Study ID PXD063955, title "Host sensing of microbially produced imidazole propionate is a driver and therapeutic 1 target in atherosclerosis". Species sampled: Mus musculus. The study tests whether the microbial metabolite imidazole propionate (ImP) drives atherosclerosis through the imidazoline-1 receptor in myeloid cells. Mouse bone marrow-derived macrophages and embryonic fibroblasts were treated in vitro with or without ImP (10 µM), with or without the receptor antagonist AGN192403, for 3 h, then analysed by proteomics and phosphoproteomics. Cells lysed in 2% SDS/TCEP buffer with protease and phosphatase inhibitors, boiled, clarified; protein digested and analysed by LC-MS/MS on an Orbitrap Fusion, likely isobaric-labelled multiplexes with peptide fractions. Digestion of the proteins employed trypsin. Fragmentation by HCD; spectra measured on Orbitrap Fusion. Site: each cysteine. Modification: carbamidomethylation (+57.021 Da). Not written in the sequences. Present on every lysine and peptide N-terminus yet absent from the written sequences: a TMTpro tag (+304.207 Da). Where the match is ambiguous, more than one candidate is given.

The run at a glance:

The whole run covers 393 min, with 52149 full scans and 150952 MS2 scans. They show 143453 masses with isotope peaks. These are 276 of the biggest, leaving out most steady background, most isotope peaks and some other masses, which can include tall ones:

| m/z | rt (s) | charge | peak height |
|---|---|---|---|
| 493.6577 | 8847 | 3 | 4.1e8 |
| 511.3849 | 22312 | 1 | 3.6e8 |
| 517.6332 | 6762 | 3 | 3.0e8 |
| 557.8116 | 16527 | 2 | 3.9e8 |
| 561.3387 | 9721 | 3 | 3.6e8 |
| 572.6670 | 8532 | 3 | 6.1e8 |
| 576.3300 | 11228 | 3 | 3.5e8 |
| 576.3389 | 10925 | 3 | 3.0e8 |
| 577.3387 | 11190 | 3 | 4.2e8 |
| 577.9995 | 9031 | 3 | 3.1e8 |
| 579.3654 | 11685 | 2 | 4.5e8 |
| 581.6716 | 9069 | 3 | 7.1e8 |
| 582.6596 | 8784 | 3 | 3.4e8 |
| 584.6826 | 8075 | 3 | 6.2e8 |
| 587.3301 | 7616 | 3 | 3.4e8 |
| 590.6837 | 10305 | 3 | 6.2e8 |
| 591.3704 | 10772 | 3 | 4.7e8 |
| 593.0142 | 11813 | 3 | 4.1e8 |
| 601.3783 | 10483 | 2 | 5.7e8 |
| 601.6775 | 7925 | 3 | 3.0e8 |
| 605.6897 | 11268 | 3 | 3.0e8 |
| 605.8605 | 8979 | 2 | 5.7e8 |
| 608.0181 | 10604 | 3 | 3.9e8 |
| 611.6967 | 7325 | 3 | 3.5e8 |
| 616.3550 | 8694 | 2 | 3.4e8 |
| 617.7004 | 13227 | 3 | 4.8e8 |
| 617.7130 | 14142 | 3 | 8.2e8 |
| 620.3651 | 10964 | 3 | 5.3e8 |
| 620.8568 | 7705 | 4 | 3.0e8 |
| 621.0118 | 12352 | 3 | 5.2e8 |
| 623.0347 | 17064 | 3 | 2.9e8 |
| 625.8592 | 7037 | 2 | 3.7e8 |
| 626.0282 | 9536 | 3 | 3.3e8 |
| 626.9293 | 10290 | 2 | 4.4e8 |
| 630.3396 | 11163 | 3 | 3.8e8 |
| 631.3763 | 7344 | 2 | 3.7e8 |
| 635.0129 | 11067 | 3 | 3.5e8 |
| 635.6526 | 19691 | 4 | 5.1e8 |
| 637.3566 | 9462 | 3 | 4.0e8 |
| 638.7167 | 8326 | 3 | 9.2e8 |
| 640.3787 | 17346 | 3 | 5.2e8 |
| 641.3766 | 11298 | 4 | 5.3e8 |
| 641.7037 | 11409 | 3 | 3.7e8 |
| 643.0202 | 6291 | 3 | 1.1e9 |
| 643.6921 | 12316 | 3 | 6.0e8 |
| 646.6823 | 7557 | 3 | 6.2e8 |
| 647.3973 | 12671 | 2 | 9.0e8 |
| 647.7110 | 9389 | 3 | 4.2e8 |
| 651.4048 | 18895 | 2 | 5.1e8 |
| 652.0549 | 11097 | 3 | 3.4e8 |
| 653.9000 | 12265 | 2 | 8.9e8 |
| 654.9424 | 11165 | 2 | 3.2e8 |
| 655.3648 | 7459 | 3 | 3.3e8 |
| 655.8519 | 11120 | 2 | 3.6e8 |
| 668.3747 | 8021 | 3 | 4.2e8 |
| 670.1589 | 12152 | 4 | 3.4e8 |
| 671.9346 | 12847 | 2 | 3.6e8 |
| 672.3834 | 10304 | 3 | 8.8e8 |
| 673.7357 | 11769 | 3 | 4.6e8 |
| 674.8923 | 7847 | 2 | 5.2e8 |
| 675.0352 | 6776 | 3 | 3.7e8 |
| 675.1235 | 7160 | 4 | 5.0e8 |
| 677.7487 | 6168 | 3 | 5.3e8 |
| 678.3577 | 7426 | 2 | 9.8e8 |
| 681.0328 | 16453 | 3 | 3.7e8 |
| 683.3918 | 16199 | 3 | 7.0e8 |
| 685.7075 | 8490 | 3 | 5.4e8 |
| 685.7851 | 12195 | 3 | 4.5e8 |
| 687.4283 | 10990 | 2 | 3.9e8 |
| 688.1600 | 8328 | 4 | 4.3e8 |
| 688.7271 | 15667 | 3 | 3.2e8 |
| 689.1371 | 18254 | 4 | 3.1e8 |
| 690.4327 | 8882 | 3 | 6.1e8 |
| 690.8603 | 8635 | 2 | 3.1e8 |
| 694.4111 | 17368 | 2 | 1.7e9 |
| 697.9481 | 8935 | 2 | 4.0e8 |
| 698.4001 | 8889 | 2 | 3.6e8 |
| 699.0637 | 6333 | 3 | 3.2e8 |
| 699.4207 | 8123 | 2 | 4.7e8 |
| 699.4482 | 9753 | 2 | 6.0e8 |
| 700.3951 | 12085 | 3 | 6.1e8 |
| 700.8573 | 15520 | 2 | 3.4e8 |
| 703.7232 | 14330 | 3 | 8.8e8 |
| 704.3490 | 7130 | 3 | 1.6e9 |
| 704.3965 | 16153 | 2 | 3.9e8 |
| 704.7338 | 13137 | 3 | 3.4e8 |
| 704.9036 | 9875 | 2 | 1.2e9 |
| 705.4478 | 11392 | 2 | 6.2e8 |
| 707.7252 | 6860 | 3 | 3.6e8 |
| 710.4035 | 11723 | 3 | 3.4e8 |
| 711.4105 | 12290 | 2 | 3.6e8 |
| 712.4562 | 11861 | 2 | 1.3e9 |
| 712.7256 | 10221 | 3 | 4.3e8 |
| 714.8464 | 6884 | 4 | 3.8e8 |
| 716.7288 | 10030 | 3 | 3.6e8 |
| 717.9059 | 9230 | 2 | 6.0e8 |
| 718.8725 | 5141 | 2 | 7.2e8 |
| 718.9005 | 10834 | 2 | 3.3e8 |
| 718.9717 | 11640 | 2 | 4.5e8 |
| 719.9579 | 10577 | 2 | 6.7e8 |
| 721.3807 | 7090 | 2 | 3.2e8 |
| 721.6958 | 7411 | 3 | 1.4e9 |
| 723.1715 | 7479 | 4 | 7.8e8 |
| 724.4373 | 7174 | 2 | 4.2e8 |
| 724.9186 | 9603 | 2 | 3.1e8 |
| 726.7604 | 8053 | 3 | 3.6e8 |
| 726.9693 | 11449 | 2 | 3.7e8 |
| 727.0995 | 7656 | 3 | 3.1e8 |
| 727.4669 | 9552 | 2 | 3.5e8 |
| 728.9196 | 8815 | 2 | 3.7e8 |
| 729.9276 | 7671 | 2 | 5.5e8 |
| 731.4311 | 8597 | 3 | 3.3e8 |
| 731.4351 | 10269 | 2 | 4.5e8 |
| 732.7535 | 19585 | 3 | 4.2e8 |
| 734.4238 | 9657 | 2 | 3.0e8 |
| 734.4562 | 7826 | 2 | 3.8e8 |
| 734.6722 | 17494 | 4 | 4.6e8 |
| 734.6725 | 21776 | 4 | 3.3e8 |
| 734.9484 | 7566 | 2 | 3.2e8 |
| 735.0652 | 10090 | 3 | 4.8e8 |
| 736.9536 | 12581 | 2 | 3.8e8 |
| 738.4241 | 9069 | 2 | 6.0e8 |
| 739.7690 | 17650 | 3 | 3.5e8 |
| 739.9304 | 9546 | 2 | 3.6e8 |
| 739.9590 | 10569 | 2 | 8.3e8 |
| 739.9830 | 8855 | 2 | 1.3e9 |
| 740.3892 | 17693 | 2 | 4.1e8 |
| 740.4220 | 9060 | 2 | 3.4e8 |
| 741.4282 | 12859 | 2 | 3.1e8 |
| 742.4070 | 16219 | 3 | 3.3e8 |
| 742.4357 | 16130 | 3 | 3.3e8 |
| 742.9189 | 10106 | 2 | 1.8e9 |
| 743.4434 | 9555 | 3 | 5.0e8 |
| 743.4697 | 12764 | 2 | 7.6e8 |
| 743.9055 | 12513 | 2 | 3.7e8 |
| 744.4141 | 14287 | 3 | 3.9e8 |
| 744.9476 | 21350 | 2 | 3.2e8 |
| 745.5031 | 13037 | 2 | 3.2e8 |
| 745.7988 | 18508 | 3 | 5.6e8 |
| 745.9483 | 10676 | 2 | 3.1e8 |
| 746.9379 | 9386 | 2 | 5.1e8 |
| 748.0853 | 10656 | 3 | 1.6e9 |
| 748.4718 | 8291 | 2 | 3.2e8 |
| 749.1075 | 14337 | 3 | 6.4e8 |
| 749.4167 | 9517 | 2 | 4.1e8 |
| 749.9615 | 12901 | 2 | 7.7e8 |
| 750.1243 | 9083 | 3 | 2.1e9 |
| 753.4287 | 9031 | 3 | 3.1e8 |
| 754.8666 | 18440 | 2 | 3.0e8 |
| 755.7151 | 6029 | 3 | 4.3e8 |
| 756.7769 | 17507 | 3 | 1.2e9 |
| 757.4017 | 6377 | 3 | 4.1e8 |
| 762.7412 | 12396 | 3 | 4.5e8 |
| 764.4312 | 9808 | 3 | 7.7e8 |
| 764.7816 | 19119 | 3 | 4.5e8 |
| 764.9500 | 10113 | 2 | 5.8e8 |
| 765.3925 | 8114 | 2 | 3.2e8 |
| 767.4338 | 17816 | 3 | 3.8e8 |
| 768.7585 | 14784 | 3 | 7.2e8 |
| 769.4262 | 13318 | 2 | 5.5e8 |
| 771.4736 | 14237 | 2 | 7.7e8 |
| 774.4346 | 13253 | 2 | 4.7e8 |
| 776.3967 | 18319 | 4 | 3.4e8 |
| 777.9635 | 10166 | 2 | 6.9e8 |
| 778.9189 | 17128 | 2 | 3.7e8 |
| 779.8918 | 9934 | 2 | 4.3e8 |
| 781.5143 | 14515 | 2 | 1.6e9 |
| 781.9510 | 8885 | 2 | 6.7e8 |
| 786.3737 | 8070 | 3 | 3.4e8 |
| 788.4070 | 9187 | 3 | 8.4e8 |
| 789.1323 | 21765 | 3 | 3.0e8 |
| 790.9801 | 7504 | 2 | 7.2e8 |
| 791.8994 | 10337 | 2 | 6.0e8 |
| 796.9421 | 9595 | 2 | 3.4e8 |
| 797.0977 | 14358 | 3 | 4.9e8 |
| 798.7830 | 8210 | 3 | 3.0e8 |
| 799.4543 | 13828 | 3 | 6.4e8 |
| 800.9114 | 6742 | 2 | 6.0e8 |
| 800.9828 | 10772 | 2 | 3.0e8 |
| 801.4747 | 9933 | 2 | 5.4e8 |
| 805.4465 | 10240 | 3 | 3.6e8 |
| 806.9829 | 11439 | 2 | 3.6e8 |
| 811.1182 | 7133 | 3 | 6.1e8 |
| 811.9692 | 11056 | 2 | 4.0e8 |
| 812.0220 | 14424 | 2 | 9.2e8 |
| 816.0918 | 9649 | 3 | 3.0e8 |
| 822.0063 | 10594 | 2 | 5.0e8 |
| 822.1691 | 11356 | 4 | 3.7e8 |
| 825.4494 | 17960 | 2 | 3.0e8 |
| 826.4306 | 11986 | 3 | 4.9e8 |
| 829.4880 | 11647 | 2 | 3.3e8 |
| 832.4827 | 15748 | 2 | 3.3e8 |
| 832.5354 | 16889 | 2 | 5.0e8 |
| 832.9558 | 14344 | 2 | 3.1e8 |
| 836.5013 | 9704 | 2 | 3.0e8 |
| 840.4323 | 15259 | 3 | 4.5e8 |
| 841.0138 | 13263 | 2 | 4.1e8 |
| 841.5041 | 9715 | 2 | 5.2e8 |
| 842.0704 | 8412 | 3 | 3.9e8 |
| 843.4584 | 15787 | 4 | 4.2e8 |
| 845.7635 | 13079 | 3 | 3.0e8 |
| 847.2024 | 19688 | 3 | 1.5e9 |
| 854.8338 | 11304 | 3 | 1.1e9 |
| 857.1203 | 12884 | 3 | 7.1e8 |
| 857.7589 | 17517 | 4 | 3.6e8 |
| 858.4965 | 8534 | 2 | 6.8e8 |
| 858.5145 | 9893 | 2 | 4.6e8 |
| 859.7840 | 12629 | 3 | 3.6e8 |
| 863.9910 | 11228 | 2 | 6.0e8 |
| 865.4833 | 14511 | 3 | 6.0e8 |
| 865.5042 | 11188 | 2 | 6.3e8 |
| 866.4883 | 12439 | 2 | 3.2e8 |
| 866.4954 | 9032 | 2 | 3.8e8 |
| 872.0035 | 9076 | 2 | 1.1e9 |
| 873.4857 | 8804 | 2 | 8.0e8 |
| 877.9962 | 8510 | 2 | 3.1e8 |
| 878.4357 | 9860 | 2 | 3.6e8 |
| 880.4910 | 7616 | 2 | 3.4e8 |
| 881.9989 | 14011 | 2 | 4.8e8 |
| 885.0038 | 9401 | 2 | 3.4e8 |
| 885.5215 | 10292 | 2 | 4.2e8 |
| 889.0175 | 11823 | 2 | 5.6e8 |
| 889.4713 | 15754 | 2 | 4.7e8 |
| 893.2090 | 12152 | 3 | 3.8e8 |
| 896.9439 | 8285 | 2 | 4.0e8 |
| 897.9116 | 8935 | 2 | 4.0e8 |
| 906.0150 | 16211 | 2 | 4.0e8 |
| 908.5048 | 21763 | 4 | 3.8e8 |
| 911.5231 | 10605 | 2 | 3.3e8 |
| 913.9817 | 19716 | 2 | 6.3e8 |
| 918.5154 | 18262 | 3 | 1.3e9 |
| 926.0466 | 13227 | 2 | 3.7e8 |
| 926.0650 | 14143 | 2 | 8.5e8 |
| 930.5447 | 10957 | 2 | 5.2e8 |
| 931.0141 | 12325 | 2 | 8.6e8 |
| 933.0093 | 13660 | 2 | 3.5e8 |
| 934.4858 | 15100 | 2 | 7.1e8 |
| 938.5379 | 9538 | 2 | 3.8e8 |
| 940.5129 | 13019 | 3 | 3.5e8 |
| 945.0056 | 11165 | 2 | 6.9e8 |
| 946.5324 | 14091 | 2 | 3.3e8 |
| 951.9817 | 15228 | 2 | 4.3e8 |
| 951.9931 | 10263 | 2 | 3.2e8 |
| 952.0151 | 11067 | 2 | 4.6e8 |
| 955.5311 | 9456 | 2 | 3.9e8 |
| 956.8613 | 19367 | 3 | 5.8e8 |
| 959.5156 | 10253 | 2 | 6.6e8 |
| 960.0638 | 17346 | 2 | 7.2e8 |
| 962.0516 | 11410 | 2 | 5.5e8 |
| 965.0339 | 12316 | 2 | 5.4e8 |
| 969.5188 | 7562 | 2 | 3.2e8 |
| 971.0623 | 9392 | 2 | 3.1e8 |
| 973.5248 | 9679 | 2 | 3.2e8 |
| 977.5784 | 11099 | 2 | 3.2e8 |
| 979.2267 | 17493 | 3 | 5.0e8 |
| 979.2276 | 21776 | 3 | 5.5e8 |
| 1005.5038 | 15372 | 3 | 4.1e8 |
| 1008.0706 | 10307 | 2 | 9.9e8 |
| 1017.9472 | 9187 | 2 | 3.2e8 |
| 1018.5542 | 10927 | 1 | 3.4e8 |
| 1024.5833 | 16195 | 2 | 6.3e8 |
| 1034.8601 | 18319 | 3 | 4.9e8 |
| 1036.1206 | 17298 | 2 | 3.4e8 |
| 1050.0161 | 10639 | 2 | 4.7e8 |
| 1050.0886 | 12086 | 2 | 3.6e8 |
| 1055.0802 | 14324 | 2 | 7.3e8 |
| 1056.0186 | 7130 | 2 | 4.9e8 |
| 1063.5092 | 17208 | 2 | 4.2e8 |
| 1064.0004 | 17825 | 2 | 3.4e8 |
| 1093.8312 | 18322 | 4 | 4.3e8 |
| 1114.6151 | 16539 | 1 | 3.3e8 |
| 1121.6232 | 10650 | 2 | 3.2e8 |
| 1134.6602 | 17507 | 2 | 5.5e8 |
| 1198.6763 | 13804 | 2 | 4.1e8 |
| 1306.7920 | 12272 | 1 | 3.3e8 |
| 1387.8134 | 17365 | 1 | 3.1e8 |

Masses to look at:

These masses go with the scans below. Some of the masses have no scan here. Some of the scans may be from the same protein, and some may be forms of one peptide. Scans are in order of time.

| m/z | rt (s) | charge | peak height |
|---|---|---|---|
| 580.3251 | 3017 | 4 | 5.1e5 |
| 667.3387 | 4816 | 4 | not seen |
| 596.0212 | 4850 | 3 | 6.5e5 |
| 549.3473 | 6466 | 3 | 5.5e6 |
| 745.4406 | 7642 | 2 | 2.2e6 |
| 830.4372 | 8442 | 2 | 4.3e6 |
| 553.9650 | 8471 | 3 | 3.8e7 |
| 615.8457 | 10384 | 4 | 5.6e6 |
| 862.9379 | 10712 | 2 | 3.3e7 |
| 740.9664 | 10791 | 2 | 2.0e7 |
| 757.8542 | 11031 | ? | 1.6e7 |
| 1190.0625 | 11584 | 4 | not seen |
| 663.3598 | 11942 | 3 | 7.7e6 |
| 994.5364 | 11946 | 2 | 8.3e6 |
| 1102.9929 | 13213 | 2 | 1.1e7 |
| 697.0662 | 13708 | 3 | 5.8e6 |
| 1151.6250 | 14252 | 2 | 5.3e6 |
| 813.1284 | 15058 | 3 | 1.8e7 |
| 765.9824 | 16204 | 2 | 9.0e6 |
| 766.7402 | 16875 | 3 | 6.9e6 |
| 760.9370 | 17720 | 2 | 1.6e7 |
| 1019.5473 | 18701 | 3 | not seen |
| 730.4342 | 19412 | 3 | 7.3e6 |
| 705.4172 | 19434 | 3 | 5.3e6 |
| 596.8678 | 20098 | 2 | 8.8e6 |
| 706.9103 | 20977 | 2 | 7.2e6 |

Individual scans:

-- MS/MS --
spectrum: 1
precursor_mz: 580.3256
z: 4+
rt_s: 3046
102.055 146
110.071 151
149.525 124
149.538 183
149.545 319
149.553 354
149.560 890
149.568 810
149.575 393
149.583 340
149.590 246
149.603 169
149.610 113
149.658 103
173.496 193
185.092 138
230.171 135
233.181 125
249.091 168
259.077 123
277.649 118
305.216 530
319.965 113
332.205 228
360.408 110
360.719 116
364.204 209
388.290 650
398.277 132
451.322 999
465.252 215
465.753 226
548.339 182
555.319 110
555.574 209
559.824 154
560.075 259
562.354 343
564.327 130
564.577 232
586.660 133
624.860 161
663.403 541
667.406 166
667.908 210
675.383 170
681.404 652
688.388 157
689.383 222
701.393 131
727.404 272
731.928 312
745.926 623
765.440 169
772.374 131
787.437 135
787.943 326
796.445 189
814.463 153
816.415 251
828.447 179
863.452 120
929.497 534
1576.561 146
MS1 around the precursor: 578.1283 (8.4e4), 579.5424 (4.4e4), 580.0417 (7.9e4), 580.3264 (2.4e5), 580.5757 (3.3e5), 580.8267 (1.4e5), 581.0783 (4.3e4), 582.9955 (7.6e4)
Proposed sequence: no peptide assigned

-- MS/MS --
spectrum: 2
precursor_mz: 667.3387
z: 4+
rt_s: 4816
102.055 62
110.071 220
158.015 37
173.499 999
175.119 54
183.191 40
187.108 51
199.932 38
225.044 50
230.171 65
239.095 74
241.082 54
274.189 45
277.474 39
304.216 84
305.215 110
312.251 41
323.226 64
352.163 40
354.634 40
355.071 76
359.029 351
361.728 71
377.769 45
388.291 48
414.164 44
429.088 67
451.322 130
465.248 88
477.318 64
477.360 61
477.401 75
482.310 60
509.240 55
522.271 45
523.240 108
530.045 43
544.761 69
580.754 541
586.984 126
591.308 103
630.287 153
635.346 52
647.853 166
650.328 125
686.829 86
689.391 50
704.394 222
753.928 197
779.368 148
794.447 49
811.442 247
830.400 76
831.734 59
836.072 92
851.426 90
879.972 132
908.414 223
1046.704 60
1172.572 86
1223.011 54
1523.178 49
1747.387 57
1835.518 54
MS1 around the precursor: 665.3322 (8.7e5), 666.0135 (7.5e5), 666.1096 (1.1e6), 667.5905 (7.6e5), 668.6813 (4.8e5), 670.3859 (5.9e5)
Proposed sequence: CGQEEHDVLLSNEEDRK (0.99)
Assigned peaks: 580.754 -> b7++, 811.442 -> y11++, 908.414 -> b5, 704.394 -> y9++, 110.071 -> immonium H, 753.928 -> y10++, 647.853 -> y8++, 630.287 -> b8++, 779.368 -> b4, 879.972 -> y12++, 451.322 -> y1, 586.984 -> y12+++, 650.328 -> b3, 305.215 -> intact tag, 523.240 -> b6++, 591.308 -> y7++, 465.248 -> b1, 686.829 -> b9++, 304.216 -> y2++, 361.728 -> y3++, 102.055 -> immonium E, 522.271 -> b2, 352.163 -> int HDV

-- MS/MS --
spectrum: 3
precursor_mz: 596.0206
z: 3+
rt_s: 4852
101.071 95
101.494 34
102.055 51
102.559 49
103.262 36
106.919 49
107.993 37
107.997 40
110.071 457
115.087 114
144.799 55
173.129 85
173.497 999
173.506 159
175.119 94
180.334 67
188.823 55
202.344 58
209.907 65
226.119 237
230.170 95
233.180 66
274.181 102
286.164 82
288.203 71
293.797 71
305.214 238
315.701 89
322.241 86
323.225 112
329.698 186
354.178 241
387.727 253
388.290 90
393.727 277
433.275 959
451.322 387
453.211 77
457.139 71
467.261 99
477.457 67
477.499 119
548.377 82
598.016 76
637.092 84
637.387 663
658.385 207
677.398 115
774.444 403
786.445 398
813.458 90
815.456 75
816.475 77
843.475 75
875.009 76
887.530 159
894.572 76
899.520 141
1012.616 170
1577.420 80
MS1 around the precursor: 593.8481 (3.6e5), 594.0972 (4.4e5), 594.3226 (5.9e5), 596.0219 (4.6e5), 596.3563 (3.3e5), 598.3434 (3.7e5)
Proposed sequence: QPQQIIHGEK (0.99)
Assigned peaks: 433.275 -> b1, 637.387 -> y3, 110.071 -> immonium H, 774.444 -> y4, 786.445 -> b4, 451.322 -> y1, 387.727 -> y4++, 354.178 -> int PQQ, 305.214 -> intact tag, 226.119 -> int PQ, 658.385 -> b3, 1012.616 -> b6, 887.530 -> y5, 677.398 -> y9++, 467.261 -> int PQQI, 101.071 -> immonium Q, 102.055 -> immonium E

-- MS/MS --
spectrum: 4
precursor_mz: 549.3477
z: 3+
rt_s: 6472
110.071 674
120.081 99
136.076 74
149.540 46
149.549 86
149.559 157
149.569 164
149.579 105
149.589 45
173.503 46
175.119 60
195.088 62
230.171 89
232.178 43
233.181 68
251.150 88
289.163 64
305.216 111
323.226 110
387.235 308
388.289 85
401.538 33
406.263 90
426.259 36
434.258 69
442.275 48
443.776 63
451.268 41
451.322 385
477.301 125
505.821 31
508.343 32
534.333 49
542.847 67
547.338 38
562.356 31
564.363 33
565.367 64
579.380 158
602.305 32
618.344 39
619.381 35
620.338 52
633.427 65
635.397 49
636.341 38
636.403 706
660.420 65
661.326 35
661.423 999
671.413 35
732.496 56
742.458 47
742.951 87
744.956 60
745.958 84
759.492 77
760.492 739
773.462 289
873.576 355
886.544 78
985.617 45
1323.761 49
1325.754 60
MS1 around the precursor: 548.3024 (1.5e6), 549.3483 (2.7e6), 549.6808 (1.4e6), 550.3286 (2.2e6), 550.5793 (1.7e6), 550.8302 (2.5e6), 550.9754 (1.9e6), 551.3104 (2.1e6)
Proposed sequence: TAALVLHGQK (0.99)
Assigned peaks: 661.423 -> b4, 760.492 -> b5, 636.403 -> y3, 110.071 -> immonium H, 451.322 -> y1, 873.576 -> b6, 387.235 -> y4++, 773.462 -> y4, 579.380 -> y2, 477.301 -> b2, 305.216 -> intact tag, 406.263 -> b1, 251.150 -> int LH, 886.544 -> y5, 633.427 -> a4, 443.776 -> y5++, 195.088 -> int HG, 732.496 -> a5, 534.333 -> b8++, 985.617 -> y6, 619.381 -> y3-NH3, 505.821 -> b7++, 562.356 -> y2-NH3

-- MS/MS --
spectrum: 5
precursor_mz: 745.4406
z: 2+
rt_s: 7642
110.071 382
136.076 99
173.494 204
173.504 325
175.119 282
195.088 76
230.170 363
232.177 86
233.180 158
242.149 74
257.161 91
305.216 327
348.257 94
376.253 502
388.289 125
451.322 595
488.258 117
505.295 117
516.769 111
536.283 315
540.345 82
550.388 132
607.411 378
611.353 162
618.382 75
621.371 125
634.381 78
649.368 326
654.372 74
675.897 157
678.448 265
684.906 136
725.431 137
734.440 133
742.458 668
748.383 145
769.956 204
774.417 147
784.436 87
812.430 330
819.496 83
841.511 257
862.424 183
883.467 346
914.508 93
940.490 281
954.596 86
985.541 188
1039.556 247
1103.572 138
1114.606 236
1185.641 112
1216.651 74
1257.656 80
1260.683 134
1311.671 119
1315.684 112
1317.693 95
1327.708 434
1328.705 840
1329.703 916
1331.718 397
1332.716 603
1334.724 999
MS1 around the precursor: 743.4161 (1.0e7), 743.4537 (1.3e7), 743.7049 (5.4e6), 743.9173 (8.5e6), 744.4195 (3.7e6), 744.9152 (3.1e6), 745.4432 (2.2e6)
Proposed sequence: ACLYAGVK (0.99)
Assigned peaks: 451.322 -> y1, 376.253 -> b1, 607.411 -> y3, 883.467 -> b5, 812.430 -> b4, 305.216 -> intact tag, 649.368 -> b3, 536.283 -> b2, 940.490 -> b6, 678.448 -> y4, 841.511 -> y5, 1039.556 -> b7, 550.388 -> y2, 621.371 -> a3, 136.076 -> immonium Y, 348.257 -> a1, 784.436 -> a4, 954.596 -> y6
Another precursor seems to contribute: AEAGDNLGALVR [z=2] - 175.119 -> y1, 505.295 -> b2, 742.458 -> y7, 748.383 -> b5, 862.424 -> b6, 914.508 -> y9, 985.541 -> y10, 1103.572 -> b9, 1216.651 -> b10

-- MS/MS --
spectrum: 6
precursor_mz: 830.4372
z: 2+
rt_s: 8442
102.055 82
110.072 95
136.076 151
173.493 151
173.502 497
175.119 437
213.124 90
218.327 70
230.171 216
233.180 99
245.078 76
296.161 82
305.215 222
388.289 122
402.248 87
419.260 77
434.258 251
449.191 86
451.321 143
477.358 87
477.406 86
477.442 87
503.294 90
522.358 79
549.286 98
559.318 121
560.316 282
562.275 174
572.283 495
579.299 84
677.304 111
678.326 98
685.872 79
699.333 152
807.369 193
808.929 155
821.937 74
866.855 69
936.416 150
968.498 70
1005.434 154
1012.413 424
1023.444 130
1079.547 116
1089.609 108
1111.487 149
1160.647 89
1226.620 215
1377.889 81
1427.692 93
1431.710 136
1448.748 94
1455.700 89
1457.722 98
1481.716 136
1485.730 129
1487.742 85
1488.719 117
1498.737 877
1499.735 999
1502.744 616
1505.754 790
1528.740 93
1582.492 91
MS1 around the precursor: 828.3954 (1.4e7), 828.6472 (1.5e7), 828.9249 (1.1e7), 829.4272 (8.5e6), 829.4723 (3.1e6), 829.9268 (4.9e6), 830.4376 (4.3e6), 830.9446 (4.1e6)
Proposed sequence: EFTTCLTTAGVR (0.90)
Assigned peaks: 175.119 -> y1, 434.258 -> b1, 305.215 -> intact tag, 1226.620 -> y11, 1079.547 -> y10, 503.294 -> y5, 402.248 -> y4, 102.055 -> immonium E, 821.937 -> p-NH3++

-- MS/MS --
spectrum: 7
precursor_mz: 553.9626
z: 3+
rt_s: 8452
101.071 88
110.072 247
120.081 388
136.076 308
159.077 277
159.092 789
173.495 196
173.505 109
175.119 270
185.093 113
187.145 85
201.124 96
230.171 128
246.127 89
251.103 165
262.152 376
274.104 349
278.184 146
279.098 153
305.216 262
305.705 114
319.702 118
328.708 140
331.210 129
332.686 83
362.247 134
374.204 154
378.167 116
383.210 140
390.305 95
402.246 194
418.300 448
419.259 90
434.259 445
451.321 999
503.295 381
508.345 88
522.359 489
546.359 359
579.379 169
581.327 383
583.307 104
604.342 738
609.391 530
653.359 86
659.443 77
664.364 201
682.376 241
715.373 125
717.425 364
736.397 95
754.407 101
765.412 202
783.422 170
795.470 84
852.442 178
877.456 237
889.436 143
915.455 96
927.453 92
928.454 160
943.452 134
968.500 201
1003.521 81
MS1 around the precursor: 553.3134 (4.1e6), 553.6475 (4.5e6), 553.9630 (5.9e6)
The same neutral mass as scan 6, in a different charge state and at about the same time. Recurring here: scan 6's b1, y1, y4 and y5.
Proposed sequence: EFTTCLTTAGVR (0.99)
Assigned peaks: 604.342 -> y6, 434.259 -> b1, 120.081 -> immonium F, 581.327 -> b2, 503.295 -> y5, 717.425 -> y7, 175.119 -> y1, 305.216 -> intact tag, 682.376 -> b3, 877.456 -> y8, 765.412 -> b4-H2O, 664.364 -> b3-H2O, 402.246 -> y4, 783.422 -> b4, 943.452 -> b5, 331.210 -> y3, 915.455 -> a5

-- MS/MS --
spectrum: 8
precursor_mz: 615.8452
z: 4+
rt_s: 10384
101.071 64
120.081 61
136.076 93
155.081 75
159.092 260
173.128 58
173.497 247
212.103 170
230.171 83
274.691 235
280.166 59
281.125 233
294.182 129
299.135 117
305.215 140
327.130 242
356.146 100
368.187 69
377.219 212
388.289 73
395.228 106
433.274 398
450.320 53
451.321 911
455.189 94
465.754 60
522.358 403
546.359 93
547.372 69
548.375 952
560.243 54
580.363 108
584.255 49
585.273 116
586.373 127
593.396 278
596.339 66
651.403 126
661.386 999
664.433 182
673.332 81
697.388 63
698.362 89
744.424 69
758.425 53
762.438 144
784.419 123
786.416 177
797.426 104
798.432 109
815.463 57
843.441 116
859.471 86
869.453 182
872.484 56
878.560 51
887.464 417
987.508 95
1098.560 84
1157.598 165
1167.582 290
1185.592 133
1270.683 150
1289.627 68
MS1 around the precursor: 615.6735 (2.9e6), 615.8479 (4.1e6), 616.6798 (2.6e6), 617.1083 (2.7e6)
Proposed sequence: QLDPGGDQSSPPVTLAAAK (0.99)
Assigned peaks: 661.386 -> b3, 451.321 -> y1, 522.358 -> y2, 433.274 -> b1, 593.396 -> y3, 327.130 -> int DPGG, 664.433 -> y4, 212.103 -> int PGG, 305.215 -> intact tag, 294.182 -> int PPV, 586.373 -> y9++, 798.432 -> b5-NH3, 395.228 -> int PPVT, 987.508 -> b7, 455.189 -> int PGGDQ, 546.359 -> b2, 1289.627 -> b10, 101.071 -> immonium Q, 815.463 -> b5, 872.484 -> b6, 878.560 -> y6
Another precursor seems to contribute: DLGATWVVLGHSER [z=3] - 585.273 -> y5, 698.362 -> y6, 762.438 -> b5, 797.426 -> y7

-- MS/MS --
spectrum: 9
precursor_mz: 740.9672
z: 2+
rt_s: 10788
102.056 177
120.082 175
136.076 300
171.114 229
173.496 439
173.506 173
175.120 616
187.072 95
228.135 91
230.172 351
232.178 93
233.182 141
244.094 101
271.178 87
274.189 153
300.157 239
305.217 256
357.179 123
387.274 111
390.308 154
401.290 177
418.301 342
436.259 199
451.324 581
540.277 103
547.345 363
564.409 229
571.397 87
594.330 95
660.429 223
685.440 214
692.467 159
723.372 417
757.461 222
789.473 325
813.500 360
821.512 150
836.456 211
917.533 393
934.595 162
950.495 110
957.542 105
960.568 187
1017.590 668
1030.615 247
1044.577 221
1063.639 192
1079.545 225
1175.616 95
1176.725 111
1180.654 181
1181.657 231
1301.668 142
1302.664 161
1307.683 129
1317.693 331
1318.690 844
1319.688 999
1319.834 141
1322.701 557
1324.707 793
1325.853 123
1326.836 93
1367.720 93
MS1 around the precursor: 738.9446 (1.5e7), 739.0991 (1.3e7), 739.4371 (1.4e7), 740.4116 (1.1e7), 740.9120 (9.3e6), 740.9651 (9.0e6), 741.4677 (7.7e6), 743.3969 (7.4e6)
Proposed sequence: LELEQLK (0.99)
Assigned peaks: 451.324 -> y1, 917.533 -> b5, 547.345 -> b2, 418.301 -> b1, 789.473 -> b4, 305.217 -> intact tag, 1030.615 -> b6, 564.409 -> y2, 660.429 -> b3, 1063.639 -> y6, 102.056 -> immonium E, 934.595 -> y5, 692.467 -> y3, 390.308 -> a1, 821.512 -> y4
Another precursor seems to contribute: MSAEINEIIR [z=2] - 175.120 -> y1, 401.290 -> y3, 594.330 -> b3, 723.372 -> b4, 757.461 -> y6, 836.456 -> b5, 950.495 -> b6, 957.542 -> y8, 1044.577 -> y9, 1079.545 -> b7

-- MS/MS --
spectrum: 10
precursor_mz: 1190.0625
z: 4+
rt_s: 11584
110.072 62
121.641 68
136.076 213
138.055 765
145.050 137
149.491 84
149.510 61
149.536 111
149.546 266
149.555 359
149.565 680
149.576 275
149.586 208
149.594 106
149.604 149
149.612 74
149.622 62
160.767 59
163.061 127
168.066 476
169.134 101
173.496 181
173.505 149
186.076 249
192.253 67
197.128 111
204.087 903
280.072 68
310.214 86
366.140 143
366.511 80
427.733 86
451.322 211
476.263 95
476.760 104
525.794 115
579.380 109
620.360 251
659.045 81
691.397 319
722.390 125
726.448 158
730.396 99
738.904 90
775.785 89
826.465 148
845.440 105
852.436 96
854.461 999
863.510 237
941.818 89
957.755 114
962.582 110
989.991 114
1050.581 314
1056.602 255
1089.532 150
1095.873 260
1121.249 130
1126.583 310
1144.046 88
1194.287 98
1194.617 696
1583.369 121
Proposed sequence: SLDAYPVLNQAQAMEN[+1378.4757]HTEVHFQK (0.90)
Assigned peaks: 854.461 -> b5, 204.087 -> HexNAc oxonium, 138.055 -> HexNAc fragment oxonium, 1194.617 -> Y1+++, 168.066 -> HexNAc-2H2O oxonium, 691.397 -> b4, 1050.581 -> b7, 620.360 -> b3, 186.076 -> HexNAc-H2O oxonium, 863.510 -> y4, 136.076 -> immonium Y, 451.322 -> y1, 726.448 -> y3, 826.465 -> a5, 366.140 -> HexHexNAc oxonium, 722.390 -> y9++, 197.128 -> int PV, 962.582 -> y5, 579.380 -> y2, 845.440 -> Y0++++, 169.134 -> int PV-CO, 852.436 -> y11++, 310.214 -> int PVL, 110.072 -> immonium H

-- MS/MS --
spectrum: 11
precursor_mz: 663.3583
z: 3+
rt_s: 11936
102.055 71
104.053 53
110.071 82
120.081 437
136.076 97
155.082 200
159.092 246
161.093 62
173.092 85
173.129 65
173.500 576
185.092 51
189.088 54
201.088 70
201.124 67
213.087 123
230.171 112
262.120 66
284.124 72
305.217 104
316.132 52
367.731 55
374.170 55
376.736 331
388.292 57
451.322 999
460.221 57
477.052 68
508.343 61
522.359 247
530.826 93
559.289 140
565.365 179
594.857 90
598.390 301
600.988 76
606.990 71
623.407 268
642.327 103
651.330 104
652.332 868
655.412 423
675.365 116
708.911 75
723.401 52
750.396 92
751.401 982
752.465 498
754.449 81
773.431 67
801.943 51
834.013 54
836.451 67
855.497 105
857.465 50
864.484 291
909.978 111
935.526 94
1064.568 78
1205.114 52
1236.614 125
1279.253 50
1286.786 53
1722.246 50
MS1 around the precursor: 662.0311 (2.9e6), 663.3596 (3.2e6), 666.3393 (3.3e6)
Proposed sequence: TMDVIAEGDPGFK (0.99)
Assigned peaks: 451.322 -> y1, 751.401 -> b4, 652.332 -> b3, 752.465 -> y4, 120.081 -> immonium F, 655.412 -> y3, 376.736 -> y4++, 598.390 -> y2, 864.484 -> b5, 155.082 -> int PG, 1236.614 -> b9, 213.087 -> int DP, 305.217 -> intact tag, 935.526 -> b6, 173.092 -> int AE-CO, 1064.568 -> b7, 102.055 -> immonium E, 201.088 -> int AE, 104.053 -> immonium M, 723.401 -> a4, 185.092 -> int DP-CO

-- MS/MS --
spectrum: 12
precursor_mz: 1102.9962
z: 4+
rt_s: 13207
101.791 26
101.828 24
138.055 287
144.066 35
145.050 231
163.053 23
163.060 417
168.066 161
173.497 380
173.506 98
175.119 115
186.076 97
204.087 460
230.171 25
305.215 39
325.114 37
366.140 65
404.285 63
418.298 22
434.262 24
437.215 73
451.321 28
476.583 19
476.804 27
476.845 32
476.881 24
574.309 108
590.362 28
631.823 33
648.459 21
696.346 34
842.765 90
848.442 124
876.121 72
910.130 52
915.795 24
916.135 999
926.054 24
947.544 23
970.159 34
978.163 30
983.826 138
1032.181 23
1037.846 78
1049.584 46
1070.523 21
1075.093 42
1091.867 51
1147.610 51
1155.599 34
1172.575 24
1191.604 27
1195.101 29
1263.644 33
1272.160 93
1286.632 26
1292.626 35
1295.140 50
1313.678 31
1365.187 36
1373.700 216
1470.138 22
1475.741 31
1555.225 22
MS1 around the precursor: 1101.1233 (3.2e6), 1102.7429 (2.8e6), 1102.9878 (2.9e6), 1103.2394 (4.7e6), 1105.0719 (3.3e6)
Proposed sequence: VWN[+1864.6342]STFIEDYKDFDR with an M+1 precursor (0.90)
Assigned peaks: 916.135 -> Y1+++, 204.087 -> HexNAc oxonium, 138.055 -> HexNAc fragment oxonium, 1373.700 -> Y1++, 168.066 -> HexNAc-2H2O oxonium, 983.826 -> Y2+++, 848.442 -> Y0+++, 175.119 -> y1, 574.309 -> y6++, 186.076 -> HexNAc-H2O oxonium, 1272.160 -> Y0++, 1037.846 -> Y3+++, 437.215 -> y3, 366.140 -> HexHexNAc oxonium, 404.285 -> b1, 1147.610 -> y6, 1091.867 -> Y4+++, 305.215 -> intact tag, 144.066 -> HexNAc fragment oxonium, 696.346 -> y8++, 631.823 -> y7++, 590.362 -> b2, 1070.523 -> y14++

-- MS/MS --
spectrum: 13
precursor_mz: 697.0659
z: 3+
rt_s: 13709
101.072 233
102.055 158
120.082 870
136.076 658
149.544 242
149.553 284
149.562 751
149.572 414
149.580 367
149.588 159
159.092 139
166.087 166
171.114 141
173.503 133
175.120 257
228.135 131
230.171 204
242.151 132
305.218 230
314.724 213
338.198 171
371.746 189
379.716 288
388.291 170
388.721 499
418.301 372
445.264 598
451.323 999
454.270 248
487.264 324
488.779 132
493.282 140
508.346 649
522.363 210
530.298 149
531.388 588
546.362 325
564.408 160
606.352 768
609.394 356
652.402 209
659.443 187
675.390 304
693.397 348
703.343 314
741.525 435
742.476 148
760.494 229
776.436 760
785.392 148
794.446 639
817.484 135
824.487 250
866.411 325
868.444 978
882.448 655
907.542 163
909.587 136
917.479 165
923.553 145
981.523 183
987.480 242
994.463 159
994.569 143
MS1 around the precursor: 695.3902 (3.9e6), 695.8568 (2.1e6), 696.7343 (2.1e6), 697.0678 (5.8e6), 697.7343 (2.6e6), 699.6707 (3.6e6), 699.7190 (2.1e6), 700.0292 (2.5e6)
Proposed sequence: GMLSTISTAVQSTGK (0.99)
Assigned peaks: 451.323 -> y1, 776.436 -> b5-H2O, 508.346 -> y2, 794.446 -> b5, 609.394 -> y3, 693.397 -> b4, 675.390 -> b4-H2O, 824.487 -> y5, 101.072 -> immonium Q, 305.218 -> intact tag, 923.553 -> y6, 994.569 -> b7, 493.282 -> b2

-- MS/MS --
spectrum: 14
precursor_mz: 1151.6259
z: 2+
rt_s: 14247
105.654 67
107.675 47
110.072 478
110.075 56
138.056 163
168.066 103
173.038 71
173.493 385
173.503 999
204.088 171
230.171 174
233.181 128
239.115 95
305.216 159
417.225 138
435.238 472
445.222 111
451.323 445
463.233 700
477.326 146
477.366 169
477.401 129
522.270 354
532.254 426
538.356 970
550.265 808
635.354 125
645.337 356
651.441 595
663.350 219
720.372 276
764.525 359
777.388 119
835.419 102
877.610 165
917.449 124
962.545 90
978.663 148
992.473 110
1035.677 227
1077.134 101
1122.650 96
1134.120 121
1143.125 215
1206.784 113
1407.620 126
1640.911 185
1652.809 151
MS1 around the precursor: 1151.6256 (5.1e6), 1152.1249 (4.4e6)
Proposed sequence: unidentified

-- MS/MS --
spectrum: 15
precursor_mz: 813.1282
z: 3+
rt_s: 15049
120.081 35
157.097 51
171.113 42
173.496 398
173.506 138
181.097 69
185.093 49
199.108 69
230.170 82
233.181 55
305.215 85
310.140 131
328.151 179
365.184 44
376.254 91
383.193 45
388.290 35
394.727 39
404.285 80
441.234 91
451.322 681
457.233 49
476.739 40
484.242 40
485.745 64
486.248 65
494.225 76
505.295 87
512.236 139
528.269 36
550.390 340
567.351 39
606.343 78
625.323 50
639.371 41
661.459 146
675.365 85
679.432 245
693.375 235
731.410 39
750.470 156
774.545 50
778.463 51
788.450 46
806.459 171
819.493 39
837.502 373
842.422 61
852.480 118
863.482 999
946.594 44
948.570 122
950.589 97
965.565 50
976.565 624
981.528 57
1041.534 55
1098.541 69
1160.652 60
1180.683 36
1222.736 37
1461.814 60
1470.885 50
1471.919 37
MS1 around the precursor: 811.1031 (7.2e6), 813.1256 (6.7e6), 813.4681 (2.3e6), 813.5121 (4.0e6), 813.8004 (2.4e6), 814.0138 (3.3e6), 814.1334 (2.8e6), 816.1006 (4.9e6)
Proposed sequence: AETSLGIPSPTEISAEVK (0.99)
Assigned peaks: 863.482 -> b6, 451.322 -> y1, 976.565 -> b7, 837.502 -> y5, 550.390 -> y2, 679.432 -> y3, 693.375 -> b4, 328.151 -> int PTE, 806.459 -> b5, 750.470 -> y4, 512.236 -> int PSPTE, 310.140 -> int PTE-H2O, 948.570 -> a7, 950.589 -> y6, 441.234 -> int PTEI, 376.254 -> b1, 505.295 -> b2, 675.365 -> b4-H2O, 305.215 -> intact tag, 606.343 -> b3, 181.097 -> int PT-H2O, 199.108 -> int PT, 1160.652 -> b9, 1461.814 -> y11, 778.463 -> a5, 157.097 -> int PS-CO, 625.323 -> int PSPTEI, 185.093 -> int PS, 788.450 -> b5-H2O, 383.193 -> int PSPT, 171.113 -> int LG, 639.371 -> y9++, 819.493 -> y5-H2O, 731.410 -> y11++, 1180.683 -> y8, 528.269 -> int PTEIS

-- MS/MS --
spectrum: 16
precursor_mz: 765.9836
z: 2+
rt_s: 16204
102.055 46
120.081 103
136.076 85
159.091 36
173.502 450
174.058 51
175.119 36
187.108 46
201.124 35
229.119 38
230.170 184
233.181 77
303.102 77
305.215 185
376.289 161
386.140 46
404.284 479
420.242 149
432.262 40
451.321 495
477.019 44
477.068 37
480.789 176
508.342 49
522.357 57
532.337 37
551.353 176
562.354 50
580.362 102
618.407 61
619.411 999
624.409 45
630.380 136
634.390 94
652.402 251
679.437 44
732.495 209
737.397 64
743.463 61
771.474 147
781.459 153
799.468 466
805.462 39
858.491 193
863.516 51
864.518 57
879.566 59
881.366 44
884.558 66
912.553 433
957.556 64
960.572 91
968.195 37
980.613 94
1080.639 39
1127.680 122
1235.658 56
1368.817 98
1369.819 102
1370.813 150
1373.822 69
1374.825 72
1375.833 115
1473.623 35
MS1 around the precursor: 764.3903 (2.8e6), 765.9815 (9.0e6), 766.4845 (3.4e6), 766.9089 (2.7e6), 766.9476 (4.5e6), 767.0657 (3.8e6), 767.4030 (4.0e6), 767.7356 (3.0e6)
Proposed sequence: VFTFLPAK (0.99)
Assigned peaks: 619.411 -> y3, 451.321 -> y1, 404.284 -> b1, 799.468 -> b4, 912.553 -> b5, 652.402 -> b3, 732.495 -> y4, 305.215 -> intact tag, 551.353 -> b2, 376.289 -> a1, 781.459 -> b4-H2O, 771.474 -> a4, 1127.680 -> y7, 120.081 -> immonium F, 634.390 -> b3-H2O, 980.613 -> y6, 884.558 -> a5, 879.566 -> y5, 522.357 -> y2, 624.409 -> a3, 1080.639 -> b7

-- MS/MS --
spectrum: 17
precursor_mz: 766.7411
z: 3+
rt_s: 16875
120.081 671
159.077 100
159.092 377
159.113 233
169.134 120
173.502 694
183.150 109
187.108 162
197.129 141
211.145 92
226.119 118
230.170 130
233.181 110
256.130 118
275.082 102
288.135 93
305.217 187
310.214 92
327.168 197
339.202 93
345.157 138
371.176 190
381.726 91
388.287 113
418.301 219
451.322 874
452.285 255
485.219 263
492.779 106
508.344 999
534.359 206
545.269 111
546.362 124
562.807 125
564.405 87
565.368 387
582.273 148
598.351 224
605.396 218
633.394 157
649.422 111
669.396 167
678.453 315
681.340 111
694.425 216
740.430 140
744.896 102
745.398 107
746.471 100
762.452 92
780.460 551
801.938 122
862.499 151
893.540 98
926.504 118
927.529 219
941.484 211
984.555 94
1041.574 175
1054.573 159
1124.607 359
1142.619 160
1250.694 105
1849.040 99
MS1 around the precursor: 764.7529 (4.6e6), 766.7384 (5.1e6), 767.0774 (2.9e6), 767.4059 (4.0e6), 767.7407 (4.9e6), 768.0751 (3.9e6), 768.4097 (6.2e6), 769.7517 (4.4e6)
Proposed sequence: LQSFFGGTVMGEAAM[+15.9949]K (0.99)
Assigned peaks: 451.322 -> y1, 120.081 -> immonium F, 780.460 -> b4, 1124.607 -> b8-H2O, 598.351 -> y2, 418.301 -> b1, 927.529 -> b5, 605.396 -> a3, 534.359 -> y2-CH4SO, 305.217 -> intact tag, 1041.574 -> b7, 669.396 -> y3, 1142.619 -> b8, 633.394 -> b3, 862.499 -> y6-CH4SO, 740.430 -> y4, 546.362 -> b2, 926.504 -> y6, 984.555 -> b6, 762.452 -> b4-H2O

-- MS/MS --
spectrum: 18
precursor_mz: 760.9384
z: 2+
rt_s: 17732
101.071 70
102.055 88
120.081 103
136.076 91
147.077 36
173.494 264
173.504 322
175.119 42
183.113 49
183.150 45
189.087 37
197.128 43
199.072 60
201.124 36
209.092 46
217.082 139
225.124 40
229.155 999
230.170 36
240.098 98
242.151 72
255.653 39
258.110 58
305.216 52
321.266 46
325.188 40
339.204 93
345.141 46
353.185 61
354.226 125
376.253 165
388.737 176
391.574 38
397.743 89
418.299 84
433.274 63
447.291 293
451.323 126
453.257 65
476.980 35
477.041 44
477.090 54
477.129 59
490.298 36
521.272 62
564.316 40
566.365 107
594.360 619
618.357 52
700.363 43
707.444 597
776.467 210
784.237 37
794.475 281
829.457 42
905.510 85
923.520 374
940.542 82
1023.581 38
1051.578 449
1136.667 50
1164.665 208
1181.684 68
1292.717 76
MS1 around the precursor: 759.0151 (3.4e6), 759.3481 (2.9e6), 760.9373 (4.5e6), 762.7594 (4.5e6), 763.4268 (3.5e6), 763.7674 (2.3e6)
Proposed sequence: AAFLSEQLQPL (0.99)
Assigned peaks: 229.155 -> y2, 594.360 -> b3, 707.444 -> b4, 1051.578 -> b7, 923.520 -> b6, 447.291 -> b2, 794.475 -> b5, 776.467 -> b5-H2O, 1164.665 -> b8, 376.253 -> b1, 217.082 -> int SE, 566.365 -> a3, 120.081 -> immonium F, 240.098 -> int EQ-H2O, 339.204 -> y3-H2O, 102.055 -> immonium E, 905.510 -> b6-H2O, 1292.717 -> b9, 242.151 -> int QL, 101.071 -> immonium Q, 199.072 -> int SE-H2O, 258.110 -> int EQ, 305.216 -> intact tag, 1136.667 -> a8, 183.113 -> int LS-H2O, 345.141 -> int SEQ, 1023.581 -> a7, 189.087 -> int SE-CO, 201.124 -> int LS

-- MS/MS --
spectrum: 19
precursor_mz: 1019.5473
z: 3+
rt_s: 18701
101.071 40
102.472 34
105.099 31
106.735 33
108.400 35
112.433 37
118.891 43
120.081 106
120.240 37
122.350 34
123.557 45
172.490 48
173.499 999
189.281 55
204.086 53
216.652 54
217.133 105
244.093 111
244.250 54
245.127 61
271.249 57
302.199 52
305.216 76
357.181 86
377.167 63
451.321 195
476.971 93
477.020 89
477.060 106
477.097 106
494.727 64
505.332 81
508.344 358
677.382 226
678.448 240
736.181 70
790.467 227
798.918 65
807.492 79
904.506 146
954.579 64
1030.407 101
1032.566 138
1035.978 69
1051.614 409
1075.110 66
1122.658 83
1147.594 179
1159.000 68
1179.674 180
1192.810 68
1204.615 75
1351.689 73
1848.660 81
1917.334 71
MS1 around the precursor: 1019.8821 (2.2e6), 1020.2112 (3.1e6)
Proposed sequence: SIGDINQDGFQDIAVGAPFEGLGK (0.99)
Assigned peaks: 1051.614 -> y7, 508.344 -> y2, 678.448 -> y4, 790.467 -> b5, 677.382 -> b4, 451.321 -> y1, 1179.674 -> y9, 1147.594 -> b8, 904.506 -> b6, 1032.566 -> b7, 244.093 -> int QD, 120.081 -> immonium F, 217.133 -> int PF-CO, 1122.658 -> y8, 505.332 -> b2, 807.492 -> y5, 305.216 -> intact tag, 1204.615 -> b9, 1351.689 -> b10, 245.127 -> int PF, 101.071 -> immonium Q

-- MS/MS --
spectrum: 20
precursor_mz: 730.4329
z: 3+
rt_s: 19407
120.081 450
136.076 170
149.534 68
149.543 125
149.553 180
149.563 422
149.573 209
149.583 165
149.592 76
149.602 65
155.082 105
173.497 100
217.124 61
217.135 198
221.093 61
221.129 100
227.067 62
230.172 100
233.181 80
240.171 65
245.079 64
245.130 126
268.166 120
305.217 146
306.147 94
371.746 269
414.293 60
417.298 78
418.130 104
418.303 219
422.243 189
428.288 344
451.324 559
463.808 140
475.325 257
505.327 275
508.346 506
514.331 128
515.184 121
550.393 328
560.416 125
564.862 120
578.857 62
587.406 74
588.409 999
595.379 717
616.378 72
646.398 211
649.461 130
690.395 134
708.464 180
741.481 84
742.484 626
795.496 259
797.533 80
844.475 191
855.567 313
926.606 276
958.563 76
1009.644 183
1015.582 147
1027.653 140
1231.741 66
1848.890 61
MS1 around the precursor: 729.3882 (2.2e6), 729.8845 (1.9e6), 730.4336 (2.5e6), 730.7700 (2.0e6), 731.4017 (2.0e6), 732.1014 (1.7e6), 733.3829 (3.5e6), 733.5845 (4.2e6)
Proposed sequence: LGLPGLATFGYSLSGK (0.99)
Assigned peaks: 588.409 -> b3, 595.379 -> y3, 742.484 -> b5, 451.324 -> y1, 508.346 -> y2, 120.081 -> immonium F, 855.567 -> b6, 926.606 -> b7, 795.496 -> y5, 475.325 -> b2, 418.303 -> b1, 1009.644 -> b8-H2O, 708.464 -> y4, 136.076 -> immonium Y, 1015.582 -> y7, 305.217 -> intact tag, 1027.653 -> b8, 560.416 -> a3, 268.166 -> int GLP, 155.082 -> int PG, 306.147 -> int TFG, 958.563 -> y6, 1231.741 -> b10, 221.093 -> int GY

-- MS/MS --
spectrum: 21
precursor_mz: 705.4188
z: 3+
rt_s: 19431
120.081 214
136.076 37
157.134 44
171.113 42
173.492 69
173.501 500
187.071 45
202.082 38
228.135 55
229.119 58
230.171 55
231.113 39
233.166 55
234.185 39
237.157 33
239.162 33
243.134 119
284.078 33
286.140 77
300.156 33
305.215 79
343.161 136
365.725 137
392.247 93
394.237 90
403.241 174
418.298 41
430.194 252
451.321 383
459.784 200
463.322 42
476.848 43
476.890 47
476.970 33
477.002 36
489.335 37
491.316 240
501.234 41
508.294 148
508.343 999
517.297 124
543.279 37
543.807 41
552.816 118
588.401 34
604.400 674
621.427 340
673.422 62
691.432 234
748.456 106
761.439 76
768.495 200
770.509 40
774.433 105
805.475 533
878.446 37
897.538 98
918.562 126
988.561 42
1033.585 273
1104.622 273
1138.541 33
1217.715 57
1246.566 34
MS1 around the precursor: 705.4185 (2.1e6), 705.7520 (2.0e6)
Proposed sequence: SVISGGLDALEFIGK (0.99)
Assigned peaks: 508.343 -> y2, 604.400 -> b3, 805.475 -> b6, 451.321 -> y1, 621.427 -> y3, 1104.622 -> b9, 1033.585 -> b8, 491.316 -> b2, 691.432 -> b4, 120.081 -> immonium F, 768.495 -> y4, 343.161 -> int GGLD, 918.562 -> b7, 243.134 -> int LE, 748.456 -> b5, 897.538 -> y5, 392.247 -> b1, 305.215 -> intact tag, 286.140 -> int GLD, 673.422 -> b4-H2O, 229.119 -> int LD, 1217.715 -> b10, 228.135 -> int GGL, 187.071 -> int DA, 171.113 -> int GL, 463.322 -> a2, 202.082 -> int SGG, 300.156 -> int LDA

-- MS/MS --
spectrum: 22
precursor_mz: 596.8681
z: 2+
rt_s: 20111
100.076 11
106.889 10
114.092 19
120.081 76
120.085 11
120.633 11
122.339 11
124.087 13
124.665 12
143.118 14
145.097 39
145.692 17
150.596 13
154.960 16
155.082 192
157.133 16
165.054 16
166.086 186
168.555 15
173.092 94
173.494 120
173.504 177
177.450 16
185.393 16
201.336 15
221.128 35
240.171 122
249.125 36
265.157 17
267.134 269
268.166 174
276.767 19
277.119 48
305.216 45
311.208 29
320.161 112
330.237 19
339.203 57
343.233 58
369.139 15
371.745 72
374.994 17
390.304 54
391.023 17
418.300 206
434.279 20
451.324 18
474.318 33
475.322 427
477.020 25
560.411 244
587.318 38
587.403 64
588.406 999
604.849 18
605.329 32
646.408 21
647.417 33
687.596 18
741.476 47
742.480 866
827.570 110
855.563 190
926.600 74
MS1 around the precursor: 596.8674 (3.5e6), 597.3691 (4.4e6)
Relative to scan 20, this peptide measures about 996.56 Da lighter. Recurring here: scan 20's b1, b2, b3, b5, b6 and b7.
Proposed sequence: LGLPGLATF (0.99)
Assigned peaks: 588.406 -> b3, 742.480 -> b5, 475.322 -> b2, 267.134 -> y2, 560.411 -> a3, 418.300 -> b1, 155.082 -> int PG, 855.563 -> b6, 166.086 -> y1, 268.166 -> int GLP, 320.161 -> y3-H2O, 827.570 -> a6, 173.092 -> int AT, 120.081 -> immonium F, 926.600 -> b7, 339.203 -> int PGLA, 390.304 -> a1, 305.216 -> intact tag, 145.097 -> int AT-CO, 587.318 -> y6-H2O, 249.125 -> y2-H2O, 605.329 -> y6

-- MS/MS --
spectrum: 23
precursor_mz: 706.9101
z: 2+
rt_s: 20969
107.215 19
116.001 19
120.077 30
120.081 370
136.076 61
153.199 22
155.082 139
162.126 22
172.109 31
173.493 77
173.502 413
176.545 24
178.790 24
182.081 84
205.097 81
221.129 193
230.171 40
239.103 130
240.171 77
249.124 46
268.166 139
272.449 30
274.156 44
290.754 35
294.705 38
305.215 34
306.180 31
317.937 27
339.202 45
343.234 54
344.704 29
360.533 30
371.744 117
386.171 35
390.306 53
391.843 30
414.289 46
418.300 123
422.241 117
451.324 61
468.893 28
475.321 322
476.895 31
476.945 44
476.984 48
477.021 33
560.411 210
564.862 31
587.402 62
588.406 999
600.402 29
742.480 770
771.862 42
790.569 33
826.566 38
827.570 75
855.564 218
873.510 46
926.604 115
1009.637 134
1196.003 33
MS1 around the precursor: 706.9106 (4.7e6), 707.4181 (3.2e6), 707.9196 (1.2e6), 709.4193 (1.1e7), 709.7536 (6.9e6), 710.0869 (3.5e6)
Compared with scan 22, this peptide measures about 220.08 Da heavier. Recurring here: that scan's b1, b2, b3, b5, b6 and b7. Shifted by that mass: that scan's y1 to 386.171 (y3 here).
Proposed sequence: LGLPGLATFGY (0.99)
Assigned peaks: 588.406 -> b3, 742.480 -> b5, 120.081 -> immonium F, 475.321 -> b2, 855.564 -> b6, 560.411 -> a3, 221.129 -> int TF-CO, 268.166 -> int GLP, 155.082 -> int PG, 1009.637 -> b8-H2O, 239.103 -> y2, 418.300 -> b1, 926.604 -> b7, 182.081 -> y1, 205.097 -> int FG, 827.570 -> a6, 136.076 -> immonium Y, 390.306 -> a1, 249.124 -> int TF, 339.202 -> int PGLA, 386.171 -> y3, 305.215 -> intact tag

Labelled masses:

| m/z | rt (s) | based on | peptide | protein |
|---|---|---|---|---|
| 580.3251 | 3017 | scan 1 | no label | - |
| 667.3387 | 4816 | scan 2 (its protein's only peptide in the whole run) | CGQEEHDVLLSNEEDRK | Tes (rests on one peptide) |
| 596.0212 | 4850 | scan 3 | QPQQIIHGEK | Itga3 |
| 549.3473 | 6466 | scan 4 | TAALVLHGQK | Fam114a2 |
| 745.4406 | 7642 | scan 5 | ACLYAGVK | Glul |
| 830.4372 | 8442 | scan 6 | EFTTCLTTAGVR | Fam114a2 |
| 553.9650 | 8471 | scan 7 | EFTTCLTTAGVR | Fam114a2 |
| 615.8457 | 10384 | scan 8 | QLDPGGDQSSPPVTLAAAK | Itga3 |
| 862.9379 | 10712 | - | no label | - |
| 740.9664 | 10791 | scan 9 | LELEQLK | Fam114a2 |
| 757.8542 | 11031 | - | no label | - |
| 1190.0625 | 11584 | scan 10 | SLDAYPVLNQAQAMEN[+1378.4757]HTEVHFQK | Itga3 |
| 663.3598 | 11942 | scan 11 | TMDVIAEGDPGFK | Fam114a2 |
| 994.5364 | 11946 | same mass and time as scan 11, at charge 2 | TMDVIAEGDPGFK | Fam114a2 |
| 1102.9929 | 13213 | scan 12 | VWN[+1864.6342]STFIEDYKDFDR with an M+1 precursor | Itga3 |
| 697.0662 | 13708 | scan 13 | GMLSTISTAVQSTGK | Fam114a2 |
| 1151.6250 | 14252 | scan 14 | no label | - |
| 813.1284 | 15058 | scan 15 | AETSLGIPSPTEISAEVK | Fam114a2 |
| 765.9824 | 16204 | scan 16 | VFTFLPAK | Fbxo22 |
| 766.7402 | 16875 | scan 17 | LQSFFGGTVMGEAAM[+15.9949]K | Itga3 |
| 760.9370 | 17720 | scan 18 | AAFLSEQLQPL | Itga3 |
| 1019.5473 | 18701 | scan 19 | SIGDINQDGFQDIAVGAPFEGLGK | Itga3 |
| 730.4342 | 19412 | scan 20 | LGLPGLATFGYSLSGK | Itga3 |
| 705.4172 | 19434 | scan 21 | SVISGGLDALEFIGK | Fam114a2 |
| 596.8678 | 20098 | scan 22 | LGLPGLATF | Itga3 |
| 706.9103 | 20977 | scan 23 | LGLPGLATFGY | Itga3 |

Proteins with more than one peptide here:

- Scans 3, 8, 10, 12, 17, 18, 19, 20, 22 and 23: 10 peptides of Integrin alpha-3 (Itga3, Q62470). These scans cover residues 376-399, 413-438, 591-614, 630-640, 773-788, 878-896 and 935-949 of its 1053 residues.
- Scans 4, 6, 7, 9, 11, 13, 15 and 21: 7 peptides of Protein FAM114A2 (Fam114a2, Q8VE88). These scans cover residues 111-128, 149-178, 180-192, 277-283, 392-401 and 430-441 of its 497 residues.